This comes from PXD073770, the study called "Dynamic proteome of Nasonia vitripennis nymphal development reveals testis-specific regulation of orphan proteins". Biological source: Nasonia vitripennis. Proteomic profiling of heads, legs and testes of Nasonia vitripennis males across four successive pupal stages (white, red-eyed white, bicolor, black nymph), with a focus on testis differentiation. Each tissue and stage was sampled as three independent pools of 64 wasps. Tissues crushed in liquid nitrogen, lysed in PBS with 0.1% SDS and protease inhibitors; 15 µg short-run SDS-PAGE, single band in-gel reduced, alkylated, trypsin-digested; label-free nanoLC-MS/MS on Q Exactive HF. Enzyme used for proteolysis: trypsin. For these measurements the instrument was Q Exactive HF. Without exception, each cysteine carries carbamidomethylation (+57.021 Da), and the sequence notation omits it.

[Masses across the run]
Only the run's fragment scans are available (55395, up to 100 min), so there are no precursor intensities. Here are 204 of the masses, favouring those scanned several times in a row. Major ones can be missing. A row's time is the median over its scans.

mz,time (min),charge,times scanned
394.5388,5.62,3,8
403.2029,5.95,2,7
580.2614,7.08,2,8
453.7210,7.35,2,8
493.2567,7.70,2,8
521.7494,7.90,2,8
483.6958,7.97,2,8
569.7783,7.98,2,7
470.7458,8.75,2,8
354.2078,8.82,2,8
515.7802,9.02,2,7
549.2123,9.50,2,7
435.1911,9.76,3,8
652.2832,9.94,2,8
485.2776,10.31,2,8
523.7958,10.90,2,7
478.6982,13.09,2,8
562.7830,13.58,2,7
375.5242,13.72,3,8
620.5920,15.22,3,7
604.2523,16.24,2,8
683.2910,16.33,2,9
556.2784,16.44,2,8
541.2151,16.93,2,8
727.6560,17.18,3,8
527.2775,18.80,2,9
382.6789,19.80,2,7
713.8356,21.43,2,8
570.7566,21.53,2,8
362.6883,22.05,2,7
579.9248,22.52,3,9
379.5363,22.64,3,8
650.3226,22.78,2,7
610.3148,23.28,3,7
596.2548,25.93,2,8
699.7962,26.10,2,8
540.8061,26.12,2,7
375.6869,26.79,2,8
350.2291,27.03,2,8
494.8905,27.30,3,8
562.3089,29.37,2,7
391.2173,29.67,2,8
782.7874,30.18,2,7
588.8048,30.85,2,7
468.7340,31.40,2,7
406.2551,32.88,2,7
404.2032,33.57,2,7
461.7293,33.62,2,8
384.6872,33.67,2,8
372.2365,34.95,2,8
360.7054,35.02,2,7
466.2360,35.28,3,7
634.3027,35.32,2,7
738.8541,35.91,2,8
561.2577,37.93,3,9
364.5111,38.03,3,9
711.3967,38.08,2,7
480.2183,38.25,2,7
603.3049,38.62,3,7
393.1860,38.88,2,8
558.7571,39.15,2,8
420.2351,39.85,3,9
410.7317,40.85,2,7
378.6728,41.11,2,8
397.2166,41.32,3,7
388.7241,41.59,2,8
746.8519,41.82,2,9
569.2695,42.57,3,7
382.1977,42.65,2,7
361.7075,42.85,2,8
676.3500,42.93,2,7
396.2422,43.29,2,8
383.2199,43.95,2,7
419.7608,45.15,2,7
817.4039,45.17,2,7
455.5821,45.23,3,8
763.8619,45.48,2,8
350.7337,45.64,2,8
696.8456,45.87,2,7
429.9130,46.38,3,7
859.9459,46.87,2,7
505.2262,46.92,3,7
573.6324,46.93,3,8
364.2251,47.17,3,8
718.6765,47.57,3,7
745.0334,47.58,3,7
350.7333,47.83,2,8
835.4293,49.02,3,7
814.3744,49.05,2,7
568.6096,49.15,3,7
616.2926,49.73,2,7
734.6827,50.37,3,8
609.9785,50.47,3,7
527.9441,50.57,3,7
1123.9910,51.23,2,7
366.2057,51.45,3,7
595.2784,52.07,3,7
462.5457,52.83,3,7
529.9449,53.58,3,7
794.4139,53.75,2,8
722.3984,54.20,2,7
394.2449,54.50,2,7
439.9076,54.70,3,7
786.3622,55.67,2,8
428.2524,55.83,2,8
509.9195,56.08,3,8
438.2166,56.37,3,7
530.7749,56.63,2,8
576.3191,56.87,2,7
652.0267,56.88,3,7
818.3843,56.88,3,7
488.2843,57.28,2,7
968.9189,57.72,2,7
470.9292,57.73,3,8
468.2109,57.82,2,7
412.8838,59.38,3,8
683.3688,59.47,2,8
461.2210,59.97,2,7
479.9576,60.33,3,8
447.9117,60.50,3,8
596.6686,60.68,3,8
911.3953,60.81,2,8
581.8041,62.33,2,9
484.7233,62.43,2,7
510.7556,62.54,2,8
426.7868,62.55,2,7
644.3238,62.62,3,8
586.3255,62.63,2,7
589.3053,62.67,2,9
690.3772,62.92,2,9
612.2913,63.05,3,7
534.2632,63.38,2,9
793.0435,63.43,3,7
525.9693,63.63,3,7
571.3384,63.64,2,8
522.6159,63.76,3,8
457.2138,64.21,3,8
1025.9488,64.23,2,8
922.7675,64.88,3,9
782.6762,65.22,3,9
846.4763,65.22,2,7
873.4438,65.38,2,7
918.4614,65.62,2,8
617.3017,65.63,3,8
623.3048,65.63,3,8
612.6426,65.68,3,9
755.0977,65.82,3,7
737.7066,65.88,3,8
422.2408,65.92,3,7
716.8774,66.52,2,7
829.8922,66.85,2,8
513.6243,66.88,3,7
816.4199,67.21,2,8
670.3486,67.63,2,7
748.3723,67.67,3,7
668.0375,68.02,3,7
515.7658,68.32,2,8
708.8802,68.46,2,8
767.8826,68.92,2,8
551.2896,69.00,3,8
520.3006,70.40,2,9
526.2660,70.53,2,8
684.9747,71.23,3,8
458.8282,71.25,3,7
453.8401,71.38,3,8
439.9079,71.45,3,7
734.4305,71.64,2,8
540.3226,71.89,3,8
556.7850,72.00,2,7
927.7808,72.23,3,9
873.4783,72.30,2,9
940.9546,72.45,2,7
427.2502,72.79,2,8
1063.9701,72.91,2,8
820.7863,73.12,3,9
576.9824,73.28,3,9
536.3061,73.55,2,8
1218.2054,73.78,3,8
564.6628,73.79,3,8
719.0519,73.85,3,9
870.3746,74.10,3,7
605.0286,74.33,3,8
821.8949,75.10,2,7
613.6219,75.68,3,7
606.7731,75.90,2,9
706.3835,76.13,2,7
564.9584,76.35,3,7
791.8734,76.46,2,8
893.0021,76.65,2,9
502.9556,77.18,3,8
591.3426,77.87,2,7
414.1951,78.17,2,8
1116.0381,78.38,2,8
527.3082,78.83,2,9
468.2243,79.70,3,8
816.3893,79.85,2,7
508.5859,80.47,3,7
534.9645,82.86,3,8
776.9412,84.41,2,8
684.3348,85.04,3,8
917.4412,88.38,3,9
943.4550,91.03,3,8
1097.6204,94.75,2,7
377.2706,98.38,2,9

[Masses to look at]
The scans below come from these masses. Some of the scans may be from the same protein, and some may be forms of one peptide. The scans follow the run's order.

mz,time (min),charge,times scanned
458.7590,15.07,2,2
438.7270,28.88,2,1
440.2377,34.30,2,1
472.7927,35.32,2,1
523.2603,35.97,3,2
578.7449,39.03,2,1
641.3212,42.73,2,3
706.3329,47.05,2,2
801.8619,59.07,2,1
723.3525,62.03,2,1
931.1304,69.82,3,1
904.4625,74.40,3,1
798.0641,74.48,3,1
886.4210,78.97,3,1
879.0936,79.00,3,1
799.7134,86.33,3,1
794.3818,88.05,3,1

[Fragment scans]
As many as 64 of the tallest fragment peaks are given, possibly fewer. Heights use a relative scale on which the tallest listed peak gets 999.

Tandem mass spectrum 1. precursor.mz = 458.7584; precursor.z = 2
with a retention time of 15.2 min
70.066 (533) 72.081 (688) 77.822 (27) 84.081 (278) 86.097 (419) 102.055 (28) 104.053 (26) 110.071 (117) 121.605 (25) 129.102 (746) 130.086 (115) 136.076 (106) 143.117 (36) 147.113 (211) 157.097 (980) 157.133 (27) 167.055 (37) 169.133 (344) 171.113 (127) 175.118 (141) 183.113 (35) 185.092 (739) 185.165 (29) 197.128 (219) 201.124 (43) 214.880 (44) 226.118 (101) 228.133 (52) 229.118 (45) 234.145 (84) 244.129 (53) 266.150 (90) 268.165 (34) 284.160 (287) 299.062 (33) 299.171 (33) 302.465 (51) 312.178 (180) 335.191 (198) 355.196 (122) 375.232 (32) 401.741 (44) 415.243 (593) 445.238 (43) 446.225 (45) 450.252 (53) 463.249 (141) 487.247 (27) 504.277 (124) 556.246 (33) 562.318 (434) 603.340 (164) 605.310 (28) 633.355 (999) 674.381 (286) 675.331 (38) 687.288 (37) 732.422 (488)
Best match: SPVAVQTSK (confidence 0.99)
From: Delta(3,5)-Delta(2,4)-dienoyl-CoA isomerase, mitochondrial (A0A7M7QM24)
Explained peaks: y6+ 633.355; a2+ 157.097; y1-H2O+ 129.102; b2+ 185.092; imm(V) 72.081; y8++ 415.243; imm(P) 70.066; y7+ 732.422; y5+ 562.318; int. PV-CO 169.133; b3+ 284.160; imm(K-NH3) 84.081; int. PV 197.128; y1+ 147.113; y3+ 335.191; y4+ 463.249; int. VA 171.113; b4+ 355.196; y1-NH3+ 130.086; b3-H2O+ 266.150; y2+ 234.145; int. VQ 228.133; y4-NH3+ 446.225; y4-H2O+ 445.238; int. VA-CO 143.117; int. PVA 268.165; int. AVQ 299.171

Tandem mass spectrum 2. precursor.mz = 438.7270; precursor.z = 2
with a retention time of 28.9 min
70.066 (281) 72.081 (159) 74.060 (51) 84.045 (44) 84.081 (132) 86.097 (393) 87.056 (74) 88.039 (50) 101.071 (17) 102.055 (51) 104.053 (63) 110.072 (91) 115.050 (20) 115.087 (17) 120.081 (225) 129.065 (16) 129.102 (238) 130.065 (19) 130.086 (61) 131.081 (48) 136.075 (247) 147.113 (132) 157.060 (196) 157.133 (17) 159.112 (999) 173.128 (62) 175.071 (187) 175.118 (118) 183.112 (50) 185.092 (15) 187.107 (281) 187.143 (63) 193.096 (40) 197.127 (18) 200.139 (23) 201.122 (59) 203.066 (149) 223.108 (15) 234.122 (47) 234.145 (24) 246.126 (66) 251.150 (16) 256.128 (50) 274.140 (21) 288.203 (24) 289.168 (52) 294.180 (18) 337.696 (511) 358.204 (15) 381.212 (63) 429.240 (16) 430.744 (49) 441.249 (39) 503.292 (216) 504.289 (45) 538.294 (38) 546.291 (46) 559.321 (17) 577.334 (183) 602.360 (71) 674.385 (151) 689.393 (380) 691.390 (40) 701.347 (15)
Best match: SDPPVFSK (confidence 0.99)
From: Delta(3,5)-Delta(2,4)-dienoyl-CoA isomerase, mitochondrial (A0A7M7QM24)
Explained peaks: y6++ 337.696; imm(P) 70.066; y1-H2O+ 129.102; imm(F) 120.081; a2+ 175.071; y5+ 577.334; imm(V) 72.081; y6+ 674.385; b2+ 203.066; y1+ 147.113; imm(K-NH3) 84.081; y3+ 381.212; y1-NH3+ 130.086; y5++ 289.168; imm(D) 88.039; int. PPVF 441.249; y2+ 234.145; int. PPV 294.180; y5-H2O+ 559.321

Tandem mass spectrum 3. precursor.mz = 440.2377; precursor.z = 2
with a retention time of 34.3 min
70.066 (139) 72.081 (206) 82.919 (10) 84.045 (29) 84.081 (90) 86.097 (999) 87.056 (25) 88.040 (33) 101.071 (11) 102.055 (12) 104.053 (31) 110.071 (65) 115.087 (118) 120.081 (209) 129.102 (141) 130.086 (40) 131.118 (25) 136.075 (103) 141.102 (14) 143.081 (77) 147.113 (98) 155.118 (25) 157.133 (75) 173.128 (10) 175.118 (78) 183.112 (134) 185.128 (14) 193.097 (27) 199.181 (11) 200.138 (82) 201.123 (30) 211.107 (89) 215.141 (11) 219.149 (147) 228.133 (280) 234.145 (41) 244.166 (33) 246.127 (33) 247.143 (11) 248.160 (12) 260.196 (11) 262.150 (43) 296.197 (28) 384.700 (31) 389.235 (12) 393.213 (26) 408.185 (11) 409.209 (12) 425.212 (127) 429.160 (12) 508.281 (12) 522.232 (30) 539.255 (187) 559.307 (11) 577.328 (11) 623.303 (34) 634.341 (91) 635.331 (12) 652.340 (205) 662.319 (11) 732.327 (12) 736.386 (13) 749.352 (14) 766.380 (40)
Best match: LNLNYSR (confidence 0.99)
From: Delta(3,5)-Delta(2,4)-dienoyl-CoA isomerase, mitochondrial (A0A7M7QM24)
Explained peaks: imm(L/I) 86.097; b2+ 228.133; y5+ 652.340; y4+ 539.255; y3+ 425.212; imm(Y) 136.075; b2-NH3+ 211.107; a2+ 200.138; y1+ 175.118; y2+ 262.150; y6+ 766.380; y4-NH3+ 522.232; imm(N) 87.056; y6-NH3+ 749.352; y3-NH3+ 408.185

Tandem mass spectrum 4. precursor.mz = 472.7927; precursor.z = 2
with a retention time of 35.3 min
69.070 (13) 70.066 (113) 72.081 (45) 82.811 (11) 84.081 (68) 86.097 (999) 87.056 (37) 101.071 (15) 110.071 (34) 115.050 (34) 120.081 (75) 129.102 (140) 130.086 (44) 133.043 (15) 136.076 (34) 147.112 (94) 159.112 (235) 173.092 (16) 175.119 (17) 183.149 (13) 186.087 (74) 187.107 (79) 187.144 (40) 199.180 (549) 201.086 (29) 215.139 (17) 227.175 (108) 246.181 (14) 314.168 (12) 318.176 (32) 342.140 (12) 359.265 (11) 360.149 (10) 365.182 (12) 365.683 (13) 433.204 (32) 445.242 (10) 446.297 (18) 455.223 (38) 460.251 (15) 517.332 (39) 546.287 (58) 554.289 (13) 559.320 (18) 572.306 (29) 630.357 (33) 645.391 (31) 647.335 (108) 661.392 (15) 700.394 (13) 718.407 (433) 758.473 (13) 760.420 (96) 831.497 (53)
Best match: IIGSQSLVK (confidence 0.99)
From: Delta(3,5)-Delta(2,4)-dienoyl-CoA isomerase, mitochondrial (A0A7M7QM24)
Explained peaks: imm(L/I) 86.097; a2+ 199.180; y7+ 718.407; y1-H2O+ 129.102; b2+ 227.175; y1+ 147.112; imm(K-NH3) 84.081; y8+ 831.497; imm(V) 72.081; y1-NH3+ 130.086; y4+ 446.297; y4-NH3++ 215.139; imm(Q) 101.071; y6+ 661.392; y2+ 246.181; y7-H2O+ 700.394; y3+ 359.265; int. GSQS 360.149
Probably mixed in: SVITLDGNK, 2+, precursor 473.76. Ions: b2+ 187.107; y3+ 318.176; y4+ 433.204; y5+ 546.287; y6+ 647.335; y7+ 760.420

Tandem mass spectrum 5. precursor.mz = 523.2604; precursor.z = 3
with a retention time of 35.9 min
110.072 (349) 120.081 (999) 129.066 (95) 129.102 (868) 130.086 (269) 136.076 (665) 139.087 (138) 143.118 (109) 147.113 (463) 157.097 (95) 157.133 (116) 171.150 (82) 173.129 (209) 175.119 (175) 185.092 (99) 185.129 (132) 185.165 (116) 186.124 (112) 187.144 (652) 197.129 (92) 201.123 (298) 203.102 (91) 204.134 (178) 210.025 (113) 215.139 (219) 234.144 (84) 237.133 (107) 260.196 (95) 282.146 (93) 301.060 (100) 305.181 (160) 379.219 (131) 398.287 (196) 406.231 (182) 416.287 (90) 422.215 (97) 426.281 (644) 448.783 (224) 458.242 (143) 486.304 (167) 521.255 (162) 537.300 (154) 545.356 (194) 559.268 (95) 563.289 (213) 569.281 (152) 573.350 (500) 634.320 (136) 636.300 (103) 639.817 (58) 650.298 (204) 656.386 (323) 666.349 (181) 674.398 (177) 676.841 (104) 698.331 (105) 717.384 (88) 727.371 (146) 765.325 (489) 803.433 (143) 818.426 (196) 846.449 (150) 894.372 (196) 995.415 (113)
Best match: RIGVFTEDEDTTGK (confidence 0.99)
From: Calcium-transporting ATPase (100113791, A0A7M7QQJ2)
Explained peaks: imm(F) 120.081; y1-H2O+ 129.102; b4+ 426.281; b5+ 573.350; y7+ 765.325; y1+ 147.113; b6-H2O+ 656.386; y1-NH3+ 130.086; y6+ 650.298; a4+ 398.287; y8+ 894.372; a5+ 545.356; y4+ 406.231; y2+ 204.134; b6+ 674.398; y5+ 521.255; y3+ 305.181; b7+ 803.433; y9+ 995.415; y2-H2O+ 186.124

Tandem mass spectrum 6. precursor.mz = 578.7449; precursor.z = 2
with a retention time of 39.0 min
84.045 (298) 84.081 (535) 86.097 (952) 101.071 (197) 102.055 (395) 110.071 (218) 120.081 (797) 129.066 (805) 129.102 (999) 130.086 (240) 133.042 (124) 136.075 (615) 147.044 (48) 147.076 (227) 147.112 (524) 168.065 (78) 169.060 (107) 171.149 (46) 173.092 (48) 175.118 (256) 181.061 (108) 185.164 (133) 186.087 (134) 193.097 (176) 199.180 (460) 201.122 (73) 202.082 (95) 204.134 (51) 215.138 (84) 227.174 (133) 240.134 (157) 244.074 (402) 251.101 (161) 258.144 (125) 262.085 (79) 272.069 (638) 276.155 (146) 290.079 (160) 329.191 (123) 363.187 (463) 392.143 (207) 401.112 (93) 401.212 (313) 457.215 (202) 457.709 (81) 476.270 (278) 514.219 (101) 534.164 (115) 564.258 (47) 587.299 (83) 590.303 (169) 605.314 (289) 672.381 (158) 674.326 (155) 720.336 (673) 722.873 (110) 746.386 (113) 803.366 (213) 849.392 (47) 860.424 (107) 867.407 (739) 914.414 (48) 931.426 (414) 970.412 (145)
Best match: ECFDELSEK (confidence 0.99)
From: Delta(3,5)-Delta(2,4)-dienoyl-CoA isomerase, mitochondrial (A0A7M7QM24)
Explained peaks: y1-H2O+ 129.102; imm(L/I) 86.097; imm(F) 120.081; y7+ 867.407; y6+ 720.336; b2-H2O+ 272.069; imm(K-NH3) 84.081; y1+ 147.112; y3+ 363.187; a1+ 102.055; imm(E-H2O) 84.045; y5+ 605.314; y4+ 476.270; y1-NH3+ 130.086; int. FDE 392.143; b2+ 290.079; y2+ 276.155; y2-H2O+ 258.144; imm(C(cam)) 133.042; b4-H2O+ 534.164; y8++ 514.219; y5-H2O+ 587.299; a2+ 262.085; int. LS 201.122; y7-H2O+ 849.392

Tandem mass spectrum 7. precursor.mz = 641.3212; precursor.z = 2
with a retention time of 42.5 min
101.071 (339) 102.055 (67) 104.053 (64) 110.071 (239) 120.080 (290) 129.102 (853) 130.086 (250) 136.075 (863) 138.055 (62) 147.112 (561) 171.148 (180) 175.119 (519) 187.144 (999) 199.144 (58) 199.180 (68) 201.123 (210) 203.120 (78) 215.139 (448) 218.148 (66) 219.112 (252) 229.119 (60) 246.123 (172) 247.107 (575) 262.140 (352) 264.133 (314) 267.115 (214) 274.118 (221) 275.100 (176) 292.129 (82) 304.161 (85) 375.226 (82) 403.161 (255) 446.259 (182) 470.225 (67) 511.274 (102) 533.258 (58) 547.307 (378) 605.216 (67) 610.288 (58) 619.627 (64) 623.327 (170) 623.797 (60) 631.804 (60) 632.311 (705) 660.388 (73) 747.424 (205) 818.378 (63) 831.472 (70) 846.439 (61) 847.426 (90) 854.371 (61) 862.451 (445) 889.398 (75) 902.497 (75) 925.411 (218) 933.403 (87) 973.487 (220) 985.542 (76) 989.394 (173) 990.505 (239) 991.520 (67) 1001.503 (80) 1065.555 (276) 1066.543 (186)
Best match: QYQDSLTAIDK (confidence 0.99)
From: Delta(3,5)-Delta(2,4)-dienoyl-CoA isomerase, mitochondrial (A0A7M7QM24)
Explained peaks: int. LT-CO 187.144; imm(Y) 136.075; y1-H2O+ 129.102; parent-H2O++ 632.311; y1+ 147.112; int. LT 215.139; y8+ 862.451; y5+ 547.307; y2+ 262.140; a1+ 101.071; a2+ 264.133; b3-NH3+ 403.161; y1-NH3+ 130.086; y9+ 990.505; b2-H2O+ 274.118; y9-NH3+ 973.487; int. SL 201.123; y7+ 747.424; y4+ 446.259; b2-NH3+ 275.100; b2+ 292.129; y3+ 375.226; b8-H2O+ 889.398; y6+ 660.388; b5-NH3+ 605.216; int. ID 229.119

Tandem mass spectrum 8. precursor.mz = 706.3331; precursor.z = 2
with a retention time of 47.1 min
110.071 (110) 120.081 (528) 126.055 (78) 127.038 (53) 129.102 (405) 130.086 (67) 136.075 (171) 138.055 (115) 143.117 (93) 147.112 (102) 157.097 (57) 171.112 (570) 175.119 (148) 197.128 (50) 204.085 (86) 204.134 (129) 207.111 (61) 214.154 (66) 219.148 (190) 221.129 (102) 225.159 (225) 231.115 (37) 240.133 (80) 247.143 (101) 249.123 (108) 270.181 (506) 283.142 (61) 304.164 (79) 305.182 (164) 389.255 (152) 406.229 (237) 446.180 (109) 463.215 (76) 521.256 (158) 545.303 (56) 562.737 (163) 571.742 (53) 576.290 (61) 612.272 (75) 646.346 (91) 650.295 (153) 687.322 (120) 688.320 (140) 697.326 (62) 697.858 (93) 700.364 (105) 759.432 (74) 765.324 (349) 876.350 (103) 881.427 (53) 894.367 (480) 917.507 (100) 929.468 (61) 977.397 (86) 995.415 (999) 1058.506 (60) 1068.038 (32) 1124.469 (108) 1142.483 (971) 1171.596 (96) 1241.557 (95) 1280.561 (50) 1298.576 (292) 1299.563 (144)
Relative to scan 5, the neutral mass is about 156.11 Da lighter. Shared peaks include that scan's y2+, y3+, y4+, y5+, y6+, y7+, y8+ and y9+. Shifted by that mass: that scan's b4+ to 270.181 (b3+ here).
Best match: IGVFTEDEDTTGK (confidence 0.99)
From: Calcium-transporting ATPase (100113791, A0A7M7QQJ2)
Explained peaks: y9+ 995.415; y10+ 1142.483; b2+ 171.112; imm(F) 120.081; b3+ 270.181; y8+ 894.367; y1-H2O+ 129.102; y7+ 765.324; y12+ 1298.576; y4+ 406.229; int. VF-CO 219.148; y3+ 305.182; y10-H2O++ 562.737; y5+ 521.256; y6+ 650.295; y2+ 204.134; int. FT 249.123; y10-H2O+ 1124.469; y8-H2O+ 876.350; y1+ 147.112; int. FT-CO 221.129; int. VF 247.143; y11+ 1241.557; a2+ 143.117; y9-H2O+ 977.397; int. GVF 304.164; y11-H2O++ 612.272; y1-NH3+ 130.086; parent-H2O++ 697.326; int. GV 157.097; y10++ 571.742; y12-H2O+ 1280.561; int. FT-H2O 231.115

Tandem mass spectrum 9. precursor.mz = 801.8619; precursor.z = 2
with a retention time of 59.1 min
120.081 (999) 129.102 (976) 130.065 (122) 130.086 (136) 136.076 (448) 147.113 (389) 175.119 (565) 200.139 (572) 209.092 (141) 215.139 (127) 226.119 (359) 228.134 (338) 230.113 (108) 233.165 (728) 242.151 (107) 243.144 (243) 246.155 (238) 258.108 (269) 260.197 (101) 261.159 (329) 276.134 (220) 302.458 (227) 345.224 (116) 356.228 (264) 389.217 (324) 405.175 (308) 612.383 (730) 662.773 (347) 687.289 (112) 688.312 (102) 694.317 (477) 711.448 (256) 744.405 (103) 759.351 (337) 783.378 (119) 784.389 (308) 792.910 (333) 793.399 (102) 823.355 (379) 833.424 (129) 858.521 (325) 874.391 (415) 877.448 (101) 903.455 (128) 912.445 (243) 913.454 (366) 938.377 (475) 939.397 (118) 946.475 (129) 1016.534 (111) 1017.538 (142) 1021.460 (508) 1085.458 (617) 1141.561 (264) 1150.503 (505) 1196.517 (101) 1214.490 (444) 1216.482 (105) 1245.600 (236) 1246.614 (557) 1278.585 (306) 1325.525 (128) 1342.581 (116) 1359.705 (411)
Best match: LFQEFDESM[+15.9949]DVAR (confidence 0.99)
From: Delta(3,5)-Delta(2,4)-dienoyl-CoA isomerase, mitochondrial (A0A7M7QM24)
Explained peaks: imm(F) 120.081; a2+ 233.165; y9+ 1085.458; y1+ 175.119; y9-CH4SO+ 1021.460; y10-CH4SO+ 1150.503; y6+ 694.317; y8+ 938.377; y10+ 1214.490; y8-CH4SO+ 874.391; y7+ 823.355; y11-H2O++ 662.773; b2+ 261.159; b3+ 389.217; int. FQE 405.175; y2+ 246.155; y11-NH3+ 1325.525; y3+ 345.224; y11+ 1342.581

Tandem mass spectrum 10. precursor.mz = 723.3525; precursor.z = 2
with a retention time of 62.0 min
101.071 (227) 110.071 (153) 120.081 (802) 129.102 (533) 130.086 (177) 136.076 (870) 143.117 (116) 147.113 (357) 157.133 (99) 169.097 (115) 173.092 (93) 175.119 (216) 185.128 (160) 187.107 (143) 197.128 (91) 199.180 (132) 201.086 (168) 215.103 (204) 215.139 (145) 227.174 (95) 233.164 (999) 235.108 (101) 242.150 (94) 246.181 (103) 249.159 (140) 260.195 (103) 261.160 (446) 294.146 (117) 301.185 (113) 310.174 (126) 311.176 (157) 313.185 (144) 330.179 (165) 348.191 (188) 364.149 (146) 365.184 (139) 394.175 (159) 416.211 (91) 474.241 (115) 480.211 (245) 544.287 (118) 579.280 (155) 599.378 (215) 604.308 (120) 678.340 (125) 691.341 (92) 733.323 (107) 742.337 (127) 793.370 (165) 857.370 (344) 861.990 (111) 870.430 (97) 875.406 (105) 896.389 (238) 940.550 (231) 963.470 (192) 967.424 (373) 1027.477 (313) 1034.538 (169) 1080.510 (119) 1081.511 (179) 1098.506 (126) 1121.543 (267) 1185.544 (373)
Best match: IFSAGIDYVDAM[+15.9949]K (confidence 0.99)
From: Delta(3,5)-Delta(2,4)-dienoyl-CoA isomerase, mitochondrial (A0A7M7QM24)
Explained peaks: a2+ 233.164; imm(Y) 136.076; imm(F) 120.081; y1-H2O+ 129.102; b2+ 261.160; y11+ 1185.544; y1+ 147.113; y7+ 857.370; y9+ 1027.477; y11-CH4SO+ 1121.543; y4+ 480.211; int. VD 215.103; y9-CH4SO+ 963.470; b3+ 348.191; b10+ 1081.511; y1-NH3+ 130.086; b3-H2O+ 330.179; y7-CH4SO+ 793.370; y5+ 579.280; int. VD-CO 187.107; y3+ 365.184; y6+ 742.337; y10+ 1098.506; y6-CH4SO+ 678.340; y10-H2O+ 1080.510; y2+ 294.146; y3-CH4SO+ 301.185; int. FS 235.108; int. AGI 242.150; y4-CH4SO+ 416.211

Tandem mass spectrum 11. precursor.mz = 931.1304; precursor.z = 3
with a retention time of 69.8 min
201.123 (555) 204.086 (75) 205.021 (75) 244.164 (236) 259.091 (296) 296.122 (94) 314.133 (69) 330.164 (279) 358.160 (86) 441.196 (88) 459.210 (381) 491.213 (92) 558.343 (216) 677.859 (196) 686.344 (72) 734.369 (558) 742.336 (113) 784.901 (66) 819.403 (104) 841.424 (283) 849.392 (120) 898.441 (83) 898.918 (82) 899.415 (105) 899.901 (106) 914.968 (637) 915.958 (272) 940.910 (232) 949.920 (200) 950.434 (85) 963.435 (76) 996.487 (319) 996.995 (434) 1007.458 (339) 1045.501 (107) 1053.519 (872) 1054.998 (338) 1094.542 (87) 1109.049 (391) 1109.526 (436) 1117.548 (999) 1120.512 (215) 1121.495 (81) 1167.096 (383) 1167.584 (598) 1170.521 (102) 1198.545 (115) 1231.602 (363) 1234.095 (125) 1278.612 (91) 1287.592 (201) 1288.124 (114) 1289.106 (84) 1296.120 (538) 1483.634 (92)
Best match: TVEEVQNYFNVNPETGLSPDQVRR (confidence 0.90)
From: Calcium-transporting ATPase (100113791, A0A7M7QQJ2)
Explained peaks: y19++ 1117.548; y18++ 1053.519; y16++ 914.968; b2+ 201.123; y22++ 1296.120; y17++ isotope 996.995; y19-NH3++ 1109.049; y20++ 1167.096; b4+ 459.210; y21++ 1231.602; y17++ 996.487; int. EE 259.091; y15++ 841.424; b3+ 330.164; y4+ 558.343; y22-NH3++ 1287.592; y12++ 677.859; b4-H2O+ 441.196; int. VEE 358.160; b8+ 963.435; b6+ 686.344

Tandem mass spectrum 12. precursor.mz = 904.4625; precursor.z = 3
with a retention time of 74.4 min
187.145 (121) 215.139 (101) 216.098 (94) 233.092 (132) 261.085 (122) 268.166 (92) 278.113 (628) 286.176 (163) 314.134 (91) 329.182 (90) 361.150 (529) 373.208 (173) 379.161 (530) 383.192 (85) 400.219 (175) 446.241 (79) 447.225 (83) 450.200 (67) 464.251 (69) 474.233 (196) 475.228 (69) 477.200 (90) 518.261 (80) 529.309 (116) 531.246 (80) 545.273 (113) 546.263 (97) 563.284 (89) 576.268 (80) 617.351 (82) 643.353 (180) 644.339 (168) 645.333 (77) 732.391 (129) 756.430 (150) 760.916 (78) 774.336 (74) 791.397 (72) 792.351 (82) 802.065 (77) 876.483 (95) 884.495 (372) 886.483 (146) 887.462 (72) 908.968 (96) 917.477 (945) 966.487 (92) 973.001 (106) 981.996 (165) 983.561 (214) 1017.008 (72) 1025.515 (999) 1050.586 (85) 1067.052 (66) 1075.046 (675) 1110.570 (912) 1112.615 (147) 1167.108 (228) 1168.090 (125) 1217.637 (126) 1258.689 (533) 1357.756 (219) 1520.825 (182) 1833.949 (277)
Best match: YNTLAVSEPSEYVFQVQLNRPEK (confidence 0.99)
From: Delta(3,5)-Delta(2,4)-dienoyl-CoA isomerase, mitochondrial (A0A7M7QM24)
Explained peaks: y17++ 1025.515; y15++ 917.477; y19++ 1110.570; y18++ 1075.046; b2+ 278.113; y10+ 1258.689; b3+ 379.161; b3-H2O+ 361.150; y7+ 884.495; y15+ 1833.949; y20++ 1167.108; y11+ 1357.756; y8+ 983.561; b4-H2O+ 474.233; y12+ 1520.825; y5+ 643.353; int. NTLA 400.219; y3+ 373.208; b6-H2O+ 644.339; y16++ 981.996; int. TLA 286.176; y6+ 756.430; y21++ 1217.637; b2-NH3+ 261.085; int. TL-CO 187.145; y4+ 529.309; b5-H2O+ 545.273; y16-H2O++ 973.001; int. TL 215.139; y15-NH3++ 908.968; int. NT 216.098; int. TLA-H2O 268.166; int. SEP 314.134; int. PSEY 477.200; int. NTL 329.182; b5+ 563.284; int. PSEYV 576.268; y12++ 760.916; y17-NH3++ 1017.008

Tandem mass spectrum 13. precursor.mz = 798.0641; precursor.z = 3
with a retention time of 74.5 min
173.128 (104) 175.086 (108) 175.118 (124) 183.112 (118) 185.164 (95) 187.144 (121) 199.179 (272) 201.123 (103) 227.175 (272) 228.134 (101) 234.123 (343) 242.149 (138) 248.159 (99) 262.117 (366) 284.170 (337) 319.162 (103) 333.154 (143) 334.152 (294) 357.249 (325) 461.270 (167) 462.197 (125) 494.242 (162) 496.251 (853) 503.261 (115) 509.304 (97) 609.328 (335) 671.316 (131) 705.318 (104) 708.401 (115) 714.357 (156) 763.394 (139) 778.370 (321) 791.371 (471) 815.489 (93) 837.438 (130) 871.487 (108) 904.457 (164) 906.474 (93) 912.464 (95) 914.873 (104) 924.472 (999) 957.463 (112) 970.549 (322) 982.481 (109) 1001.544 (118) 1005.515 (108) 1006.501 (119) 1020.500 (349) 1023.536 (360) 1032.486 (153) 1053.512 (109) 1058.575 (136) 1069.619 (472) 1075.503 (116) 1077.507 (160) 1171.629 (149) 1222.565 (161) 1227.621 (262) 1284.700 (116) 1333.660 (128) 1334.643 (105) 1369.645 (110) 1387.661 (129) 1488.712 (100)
Best match: KM[+15.9949]FAPEALTCGFVSEVLPDHK (confidence 0.99)
From: Delta(3,5)-Delta(2,4)-dienoyl-CoA isomerase, mitochondrial (A0A7M7QM24)
Explained peaks: y8+ 924.472; y4+ 496.251; b7+ 791.371; y9+ 1023.536; y2+ 284.170; y5+ 609.328; b14++ 778.370; y11+ 1227.621; b8+ 904.457; b4+ 494.242; b11+ 1222.565; y7+ 837.438; y12+ 1387.661; y9-NH3+ 1006.501; y6+ 708.401; b9++ 503.261; b12+ 1369.645; b9+ 1005.515; y13+ 1488.712; y8-H2O+ 906.474
Probably mixed in: GVVGTIVVNTEGIPIK, 2+, precursor 798.47. Ions: y3+ 357.249; y8+ 871.487; y9+ 970.549; y10+ 1069.619

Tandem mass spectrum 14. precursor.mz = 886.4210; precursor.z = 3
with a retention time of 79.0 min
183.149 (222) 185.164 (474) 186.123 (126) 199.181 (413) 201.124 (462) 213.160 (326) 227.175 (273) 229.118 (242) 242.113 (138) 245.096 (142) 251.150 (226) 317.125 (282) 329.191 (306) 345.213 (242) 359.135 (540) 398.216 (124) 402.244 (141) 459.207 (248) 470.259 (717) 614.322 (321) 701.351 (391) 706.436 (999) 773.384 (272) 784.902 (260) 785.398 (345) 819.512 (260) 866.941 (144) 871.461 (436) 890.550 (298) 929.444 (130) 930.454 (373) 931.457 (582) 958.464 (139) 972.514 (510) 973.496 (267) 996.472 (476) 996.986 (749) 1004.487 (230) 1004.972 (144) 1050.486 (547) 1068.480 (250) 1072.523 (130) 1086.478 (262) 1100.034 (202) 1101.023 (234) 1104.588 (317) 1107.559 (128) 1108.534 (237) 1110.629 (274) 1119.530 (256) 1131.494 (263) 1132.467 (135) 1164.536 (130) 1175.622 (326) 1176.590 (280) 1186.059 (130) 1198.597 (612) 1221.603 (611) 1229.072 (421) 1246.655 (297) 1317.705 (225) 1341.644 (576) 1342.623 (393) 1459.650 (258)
Best match: no reliable match

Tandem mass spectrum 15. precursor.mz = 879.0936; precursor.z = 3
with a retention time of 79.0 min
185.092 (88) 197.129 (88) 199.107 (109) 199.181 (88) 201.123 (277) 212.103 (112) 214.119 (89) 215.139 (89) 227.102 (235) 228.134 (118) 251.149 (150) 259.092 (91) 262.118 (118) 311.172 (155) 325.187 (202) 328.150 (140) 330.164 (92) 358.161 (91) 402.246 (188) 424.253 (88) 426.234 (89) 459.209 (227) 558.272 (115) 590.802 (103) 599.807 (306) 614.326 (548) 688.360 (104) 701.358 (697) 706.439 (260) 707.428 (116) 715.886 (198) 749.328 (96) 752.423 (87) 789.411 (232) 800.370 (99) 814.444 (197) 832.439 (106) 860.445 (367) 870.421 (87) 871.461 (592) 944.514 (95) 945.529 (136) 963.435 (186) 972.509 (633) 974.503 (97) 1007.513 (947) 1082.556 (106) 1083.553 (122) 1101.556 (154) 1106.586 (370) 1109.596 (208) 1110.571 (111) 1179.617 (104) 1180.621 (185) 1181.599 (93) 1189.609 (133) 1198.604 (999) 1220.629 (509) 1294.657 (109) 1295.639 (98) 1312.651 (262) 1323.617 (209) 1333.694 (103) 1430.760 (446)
Compared with scan 11, the neutral mass is about 156.11 Da lighter. Recurring here: scan 11's b2+, b3+, b4+ and b8+. Moved by the same mass, divided by the ion's charge: scan 11's y12++ to 599.807 (y11++ here).
Best match: TVEEVQNYFNVNPETGLSPDQVR (confidence 0.99)
From: Calcium-transporting ATPase (100113791, A0A7M7QQJ2)
Explained peaks: y11+ 1198.604; y6+ 701.358; y9+ 972.509; y8+ 871.461; y5+ 614.326; y11++ 599.807; b2+ 201.123; y12+ 1312.651; int. PE 227.102; b4+ 459.209; b11+ 1323.617; y7+ 814.444; y3+ 402.246; b8+ 963.435; int. VNP 311.172; y10+ 1101.556; int. PET 328.150; y10-H2O+ 1083.553; int. FN 262.118; int. VQ 228.134; b5+ 558.272; int. NP 212.103; int. PE-CO 199.107; y11-H2O++ 590.802; b7+ 800.370; b3+ 330.164; int. EE 259.092; int. VEE 358.161; int. NV 214.119; int. SP 185.092

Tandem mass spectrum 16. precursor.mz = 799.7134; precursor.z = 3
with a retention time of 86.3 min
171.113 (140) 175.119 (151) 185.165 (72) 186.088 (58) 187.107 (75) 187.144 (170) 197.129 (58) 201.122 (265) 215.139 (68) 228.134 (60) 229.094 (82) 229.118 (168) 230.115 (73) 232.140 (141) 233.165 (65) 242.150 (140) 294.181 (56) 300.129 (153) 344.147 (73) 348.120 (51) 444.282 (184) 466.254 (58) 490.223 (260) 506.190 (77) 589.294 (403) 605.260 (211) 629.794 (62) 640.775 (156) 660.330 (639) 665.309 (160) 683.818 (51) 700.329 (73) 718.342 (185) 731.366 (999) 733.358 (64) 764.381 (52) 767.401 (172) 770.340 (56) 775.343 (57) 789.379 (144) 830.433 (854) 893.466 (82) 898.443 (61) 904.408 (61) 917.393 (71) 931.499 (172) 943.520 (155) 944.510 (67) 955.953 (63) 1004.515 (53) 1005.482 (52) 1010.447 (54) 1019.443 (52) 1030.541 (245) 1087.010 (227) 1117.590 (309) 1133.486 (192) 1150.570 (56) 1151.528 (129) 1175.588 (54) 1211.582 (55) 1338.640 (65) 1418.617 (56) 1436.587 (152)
Best match: SAAEM[+15.9949]VLADDNFSSIVAAVEEGR (confidence 0.99)
From: Calcium-transporting ATPase (100113791, A0A7M7QQJ2)
Explained peaks: y7+ 731.366; y8+ 830.433; y6+ 660.330; y5+ 589.294; y11+ 1117.590; int. SI 201.122; y4+ 490.223; y10+ 1030.541; b6+ 605.260; b11+ 1133.486; b7+ 718.342; int. VE 229.118; y9+ 943.520; b14-H2O+ 1436.587; y1+ 175.119; b8+ 789.379; y2+ 232.140; int. VAA 242.150; int. VA 171.113; b5+ 506.190; b7-H2O+ 700.329; b3+ 230.115; b9+ 904.408; b10+ 1019.443; int. AEM[+15.9949] 348.120

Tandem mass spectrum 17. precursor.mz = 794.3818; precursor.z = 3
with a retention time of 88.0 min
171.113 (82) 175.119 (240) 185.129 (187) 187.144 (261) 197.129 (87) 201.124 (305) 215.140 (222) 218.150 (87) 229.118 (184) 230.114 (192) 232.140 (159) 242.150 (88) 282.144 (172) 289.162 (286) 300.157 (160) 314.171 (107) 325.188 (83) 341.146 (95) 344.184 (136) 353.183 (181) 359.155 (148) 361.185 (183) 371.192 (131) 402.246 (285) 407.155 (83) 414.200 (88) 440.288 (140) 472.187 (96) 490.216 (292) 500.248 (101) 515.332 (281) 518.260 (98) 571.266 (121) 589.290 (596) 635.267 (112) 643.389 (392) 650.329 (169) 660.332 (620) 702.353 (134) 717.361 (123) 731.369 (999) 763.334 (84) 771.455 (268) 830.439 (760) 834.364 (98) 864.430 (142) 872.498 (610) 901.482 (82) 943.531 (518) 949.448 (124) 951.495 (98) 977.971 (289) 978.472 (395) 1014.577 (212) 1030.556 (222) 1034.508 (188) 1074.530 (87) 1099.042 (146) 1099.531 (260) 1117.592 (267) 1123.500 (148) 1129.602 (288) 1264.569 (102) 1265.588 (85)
Relative to scan 16, the neutral mass is about 15.99 Da lighter. Shared peaks include scan 16's y2+, y5+, y6+, y7+, y8+, y9+, y10+ and y11+. Moved by the same mass: that scan's b7+ to 702.353.
Best match: SAAEMVLADDNFSSIVAAVEEGR (confidence 0.99)
From: Calcium-transporting ATPase (100113791, A0A7M7QQJ2)
Explained peaks: y7+ 731.369; y8+ 830.439; y6+ 660.332; y5+ 589.290; y9+ 943.531; int. SI 201.124; y11+ 1117.592; y1+ 175.119; y10+ 1030.556; b3+ 230.114; int. LA 185.129; int. VE 229.118; y3+ 361.185; int. LAD 300.157; y2+ 232.140; b4+ 359.155; b7+ 702.353; int. AAVE 371.192; b6-H2O+ 571.266; b12+ 1264.569; b5-H2O+ 472.187; b4-H2O+ 341.146; int. VAA 242.150; int. VA 171.113

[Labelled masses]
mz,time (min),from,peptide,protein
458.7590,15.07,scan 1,SPVAVQTSK,"Delta(3,5)-Delta(2,4)-dienoyl-CoA isomerase, mitochondrial (A0A7M7QM24)"
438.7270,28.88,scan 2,SDPPVFSK,"Delta(3,5)-Delta(2,4)-dienoyl-CoA isomerase, mitochondrial (A0A7M7QM24)"
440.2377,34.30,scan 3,LNLNYSR,"Delta(3,5)-Delta(2,4)-dienoyl-CoA isomerase, mitochondrial (A0A7M7QM24)"
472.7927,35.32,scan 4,IIGSQSLVK,"Delta(3,5)-Delta(2,4)-dienoyl-CoA isomerase, mitochondrial (A0A7M7QM24)"
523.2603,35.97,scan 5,RIGVFTEDEDTTGK,Calcium-transporting ATPase (A0A7M7QQJ2)
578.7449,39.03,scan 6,ECFDELSEK,"Delta(3,5)-Delta(2,4)-dienoyl-CoA isomerase, mitochondrial (A0A7M7QM24)"
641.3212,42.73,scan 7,QYQDSLTAIDK,"Delta(3,5)-Delta(2,4)-dienoyl-CoA isomerase, mitochondrial (A0A7M7QM24)"
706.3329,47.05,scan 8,IGVFTEDEDTTGK,Calcium-transporting ATPase (A0A7M7QQJ2)
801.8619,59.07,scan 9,LFQEFDESM[+15.9949]DVAR,"Delta(3,5)-Delta(2,4)-dienoyl-CoA isomerase, mitochondrial (A0A7M7QM24)"
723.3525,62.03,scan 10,IFSAGIDYVDAM[+15.9949]K,"Delta(3,5)-Delta(2,4)-dienoyl-CoA isomerase, mitochondrial (A0A7M7QM24)"
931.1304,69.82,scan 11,TVEEVQNYFNVNPETGLSPDQVRR,Calcium-transporting ATPase (A0A7M7QQJ2)
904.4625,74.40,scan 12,YNTLAVSEPSEYVFQVQLNRPEK,"Delta(3,5)-Delta(2,4)-dienoyl-CoA isomerase, mitochondrial (A0A7M7QM24)"
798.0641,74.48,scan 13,KM[+15.9949]FAPEALTCGFVSEVLPDHK,"Delta(3,5)-Delta(2,4)-dienoyl-CoA isomerase, mitochondrial (A0A7M7QM24)"
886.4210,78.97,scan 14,unknown,-
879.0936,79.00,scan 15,TVEEVQNYFNVNPETGLSPDQVR,Calcium-transporting ATPase (A0A7M7QQJ2)
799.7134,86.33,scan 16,SAAEM[+15.9949]VLADDNFSSIVAAVEEGR,Calcium-transporting ATPase (A0A7M7QQJ2)
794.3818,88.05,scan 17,SAAEMVLADDNFSSIVAAVEEGR,Calcium-transporting ATPase (A0A7M7QQJ2)

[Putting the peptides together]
- Scans 1, 2, 3, 4, 6, 7, 9, 10, 12 and 13: 10 peptides of Delta(3,5)-Delta(2,4)-dienoyl-CoA isomerase, mitochondrial (A0A7M7QM24). These scans cover residues 56-78, 92-100, 114-139, 150-160, 217-225, 233-253, 270-285 and 320-327 of its 328 residues.
- Scans 5, 8, 11, 15, 16 and 17: 5 peptides of Calcium-transporting ATPase (100113791, A0A7M7QQJ2). These scans cover residues 8-31, 638-651 and 729-751 of its 1002 residues.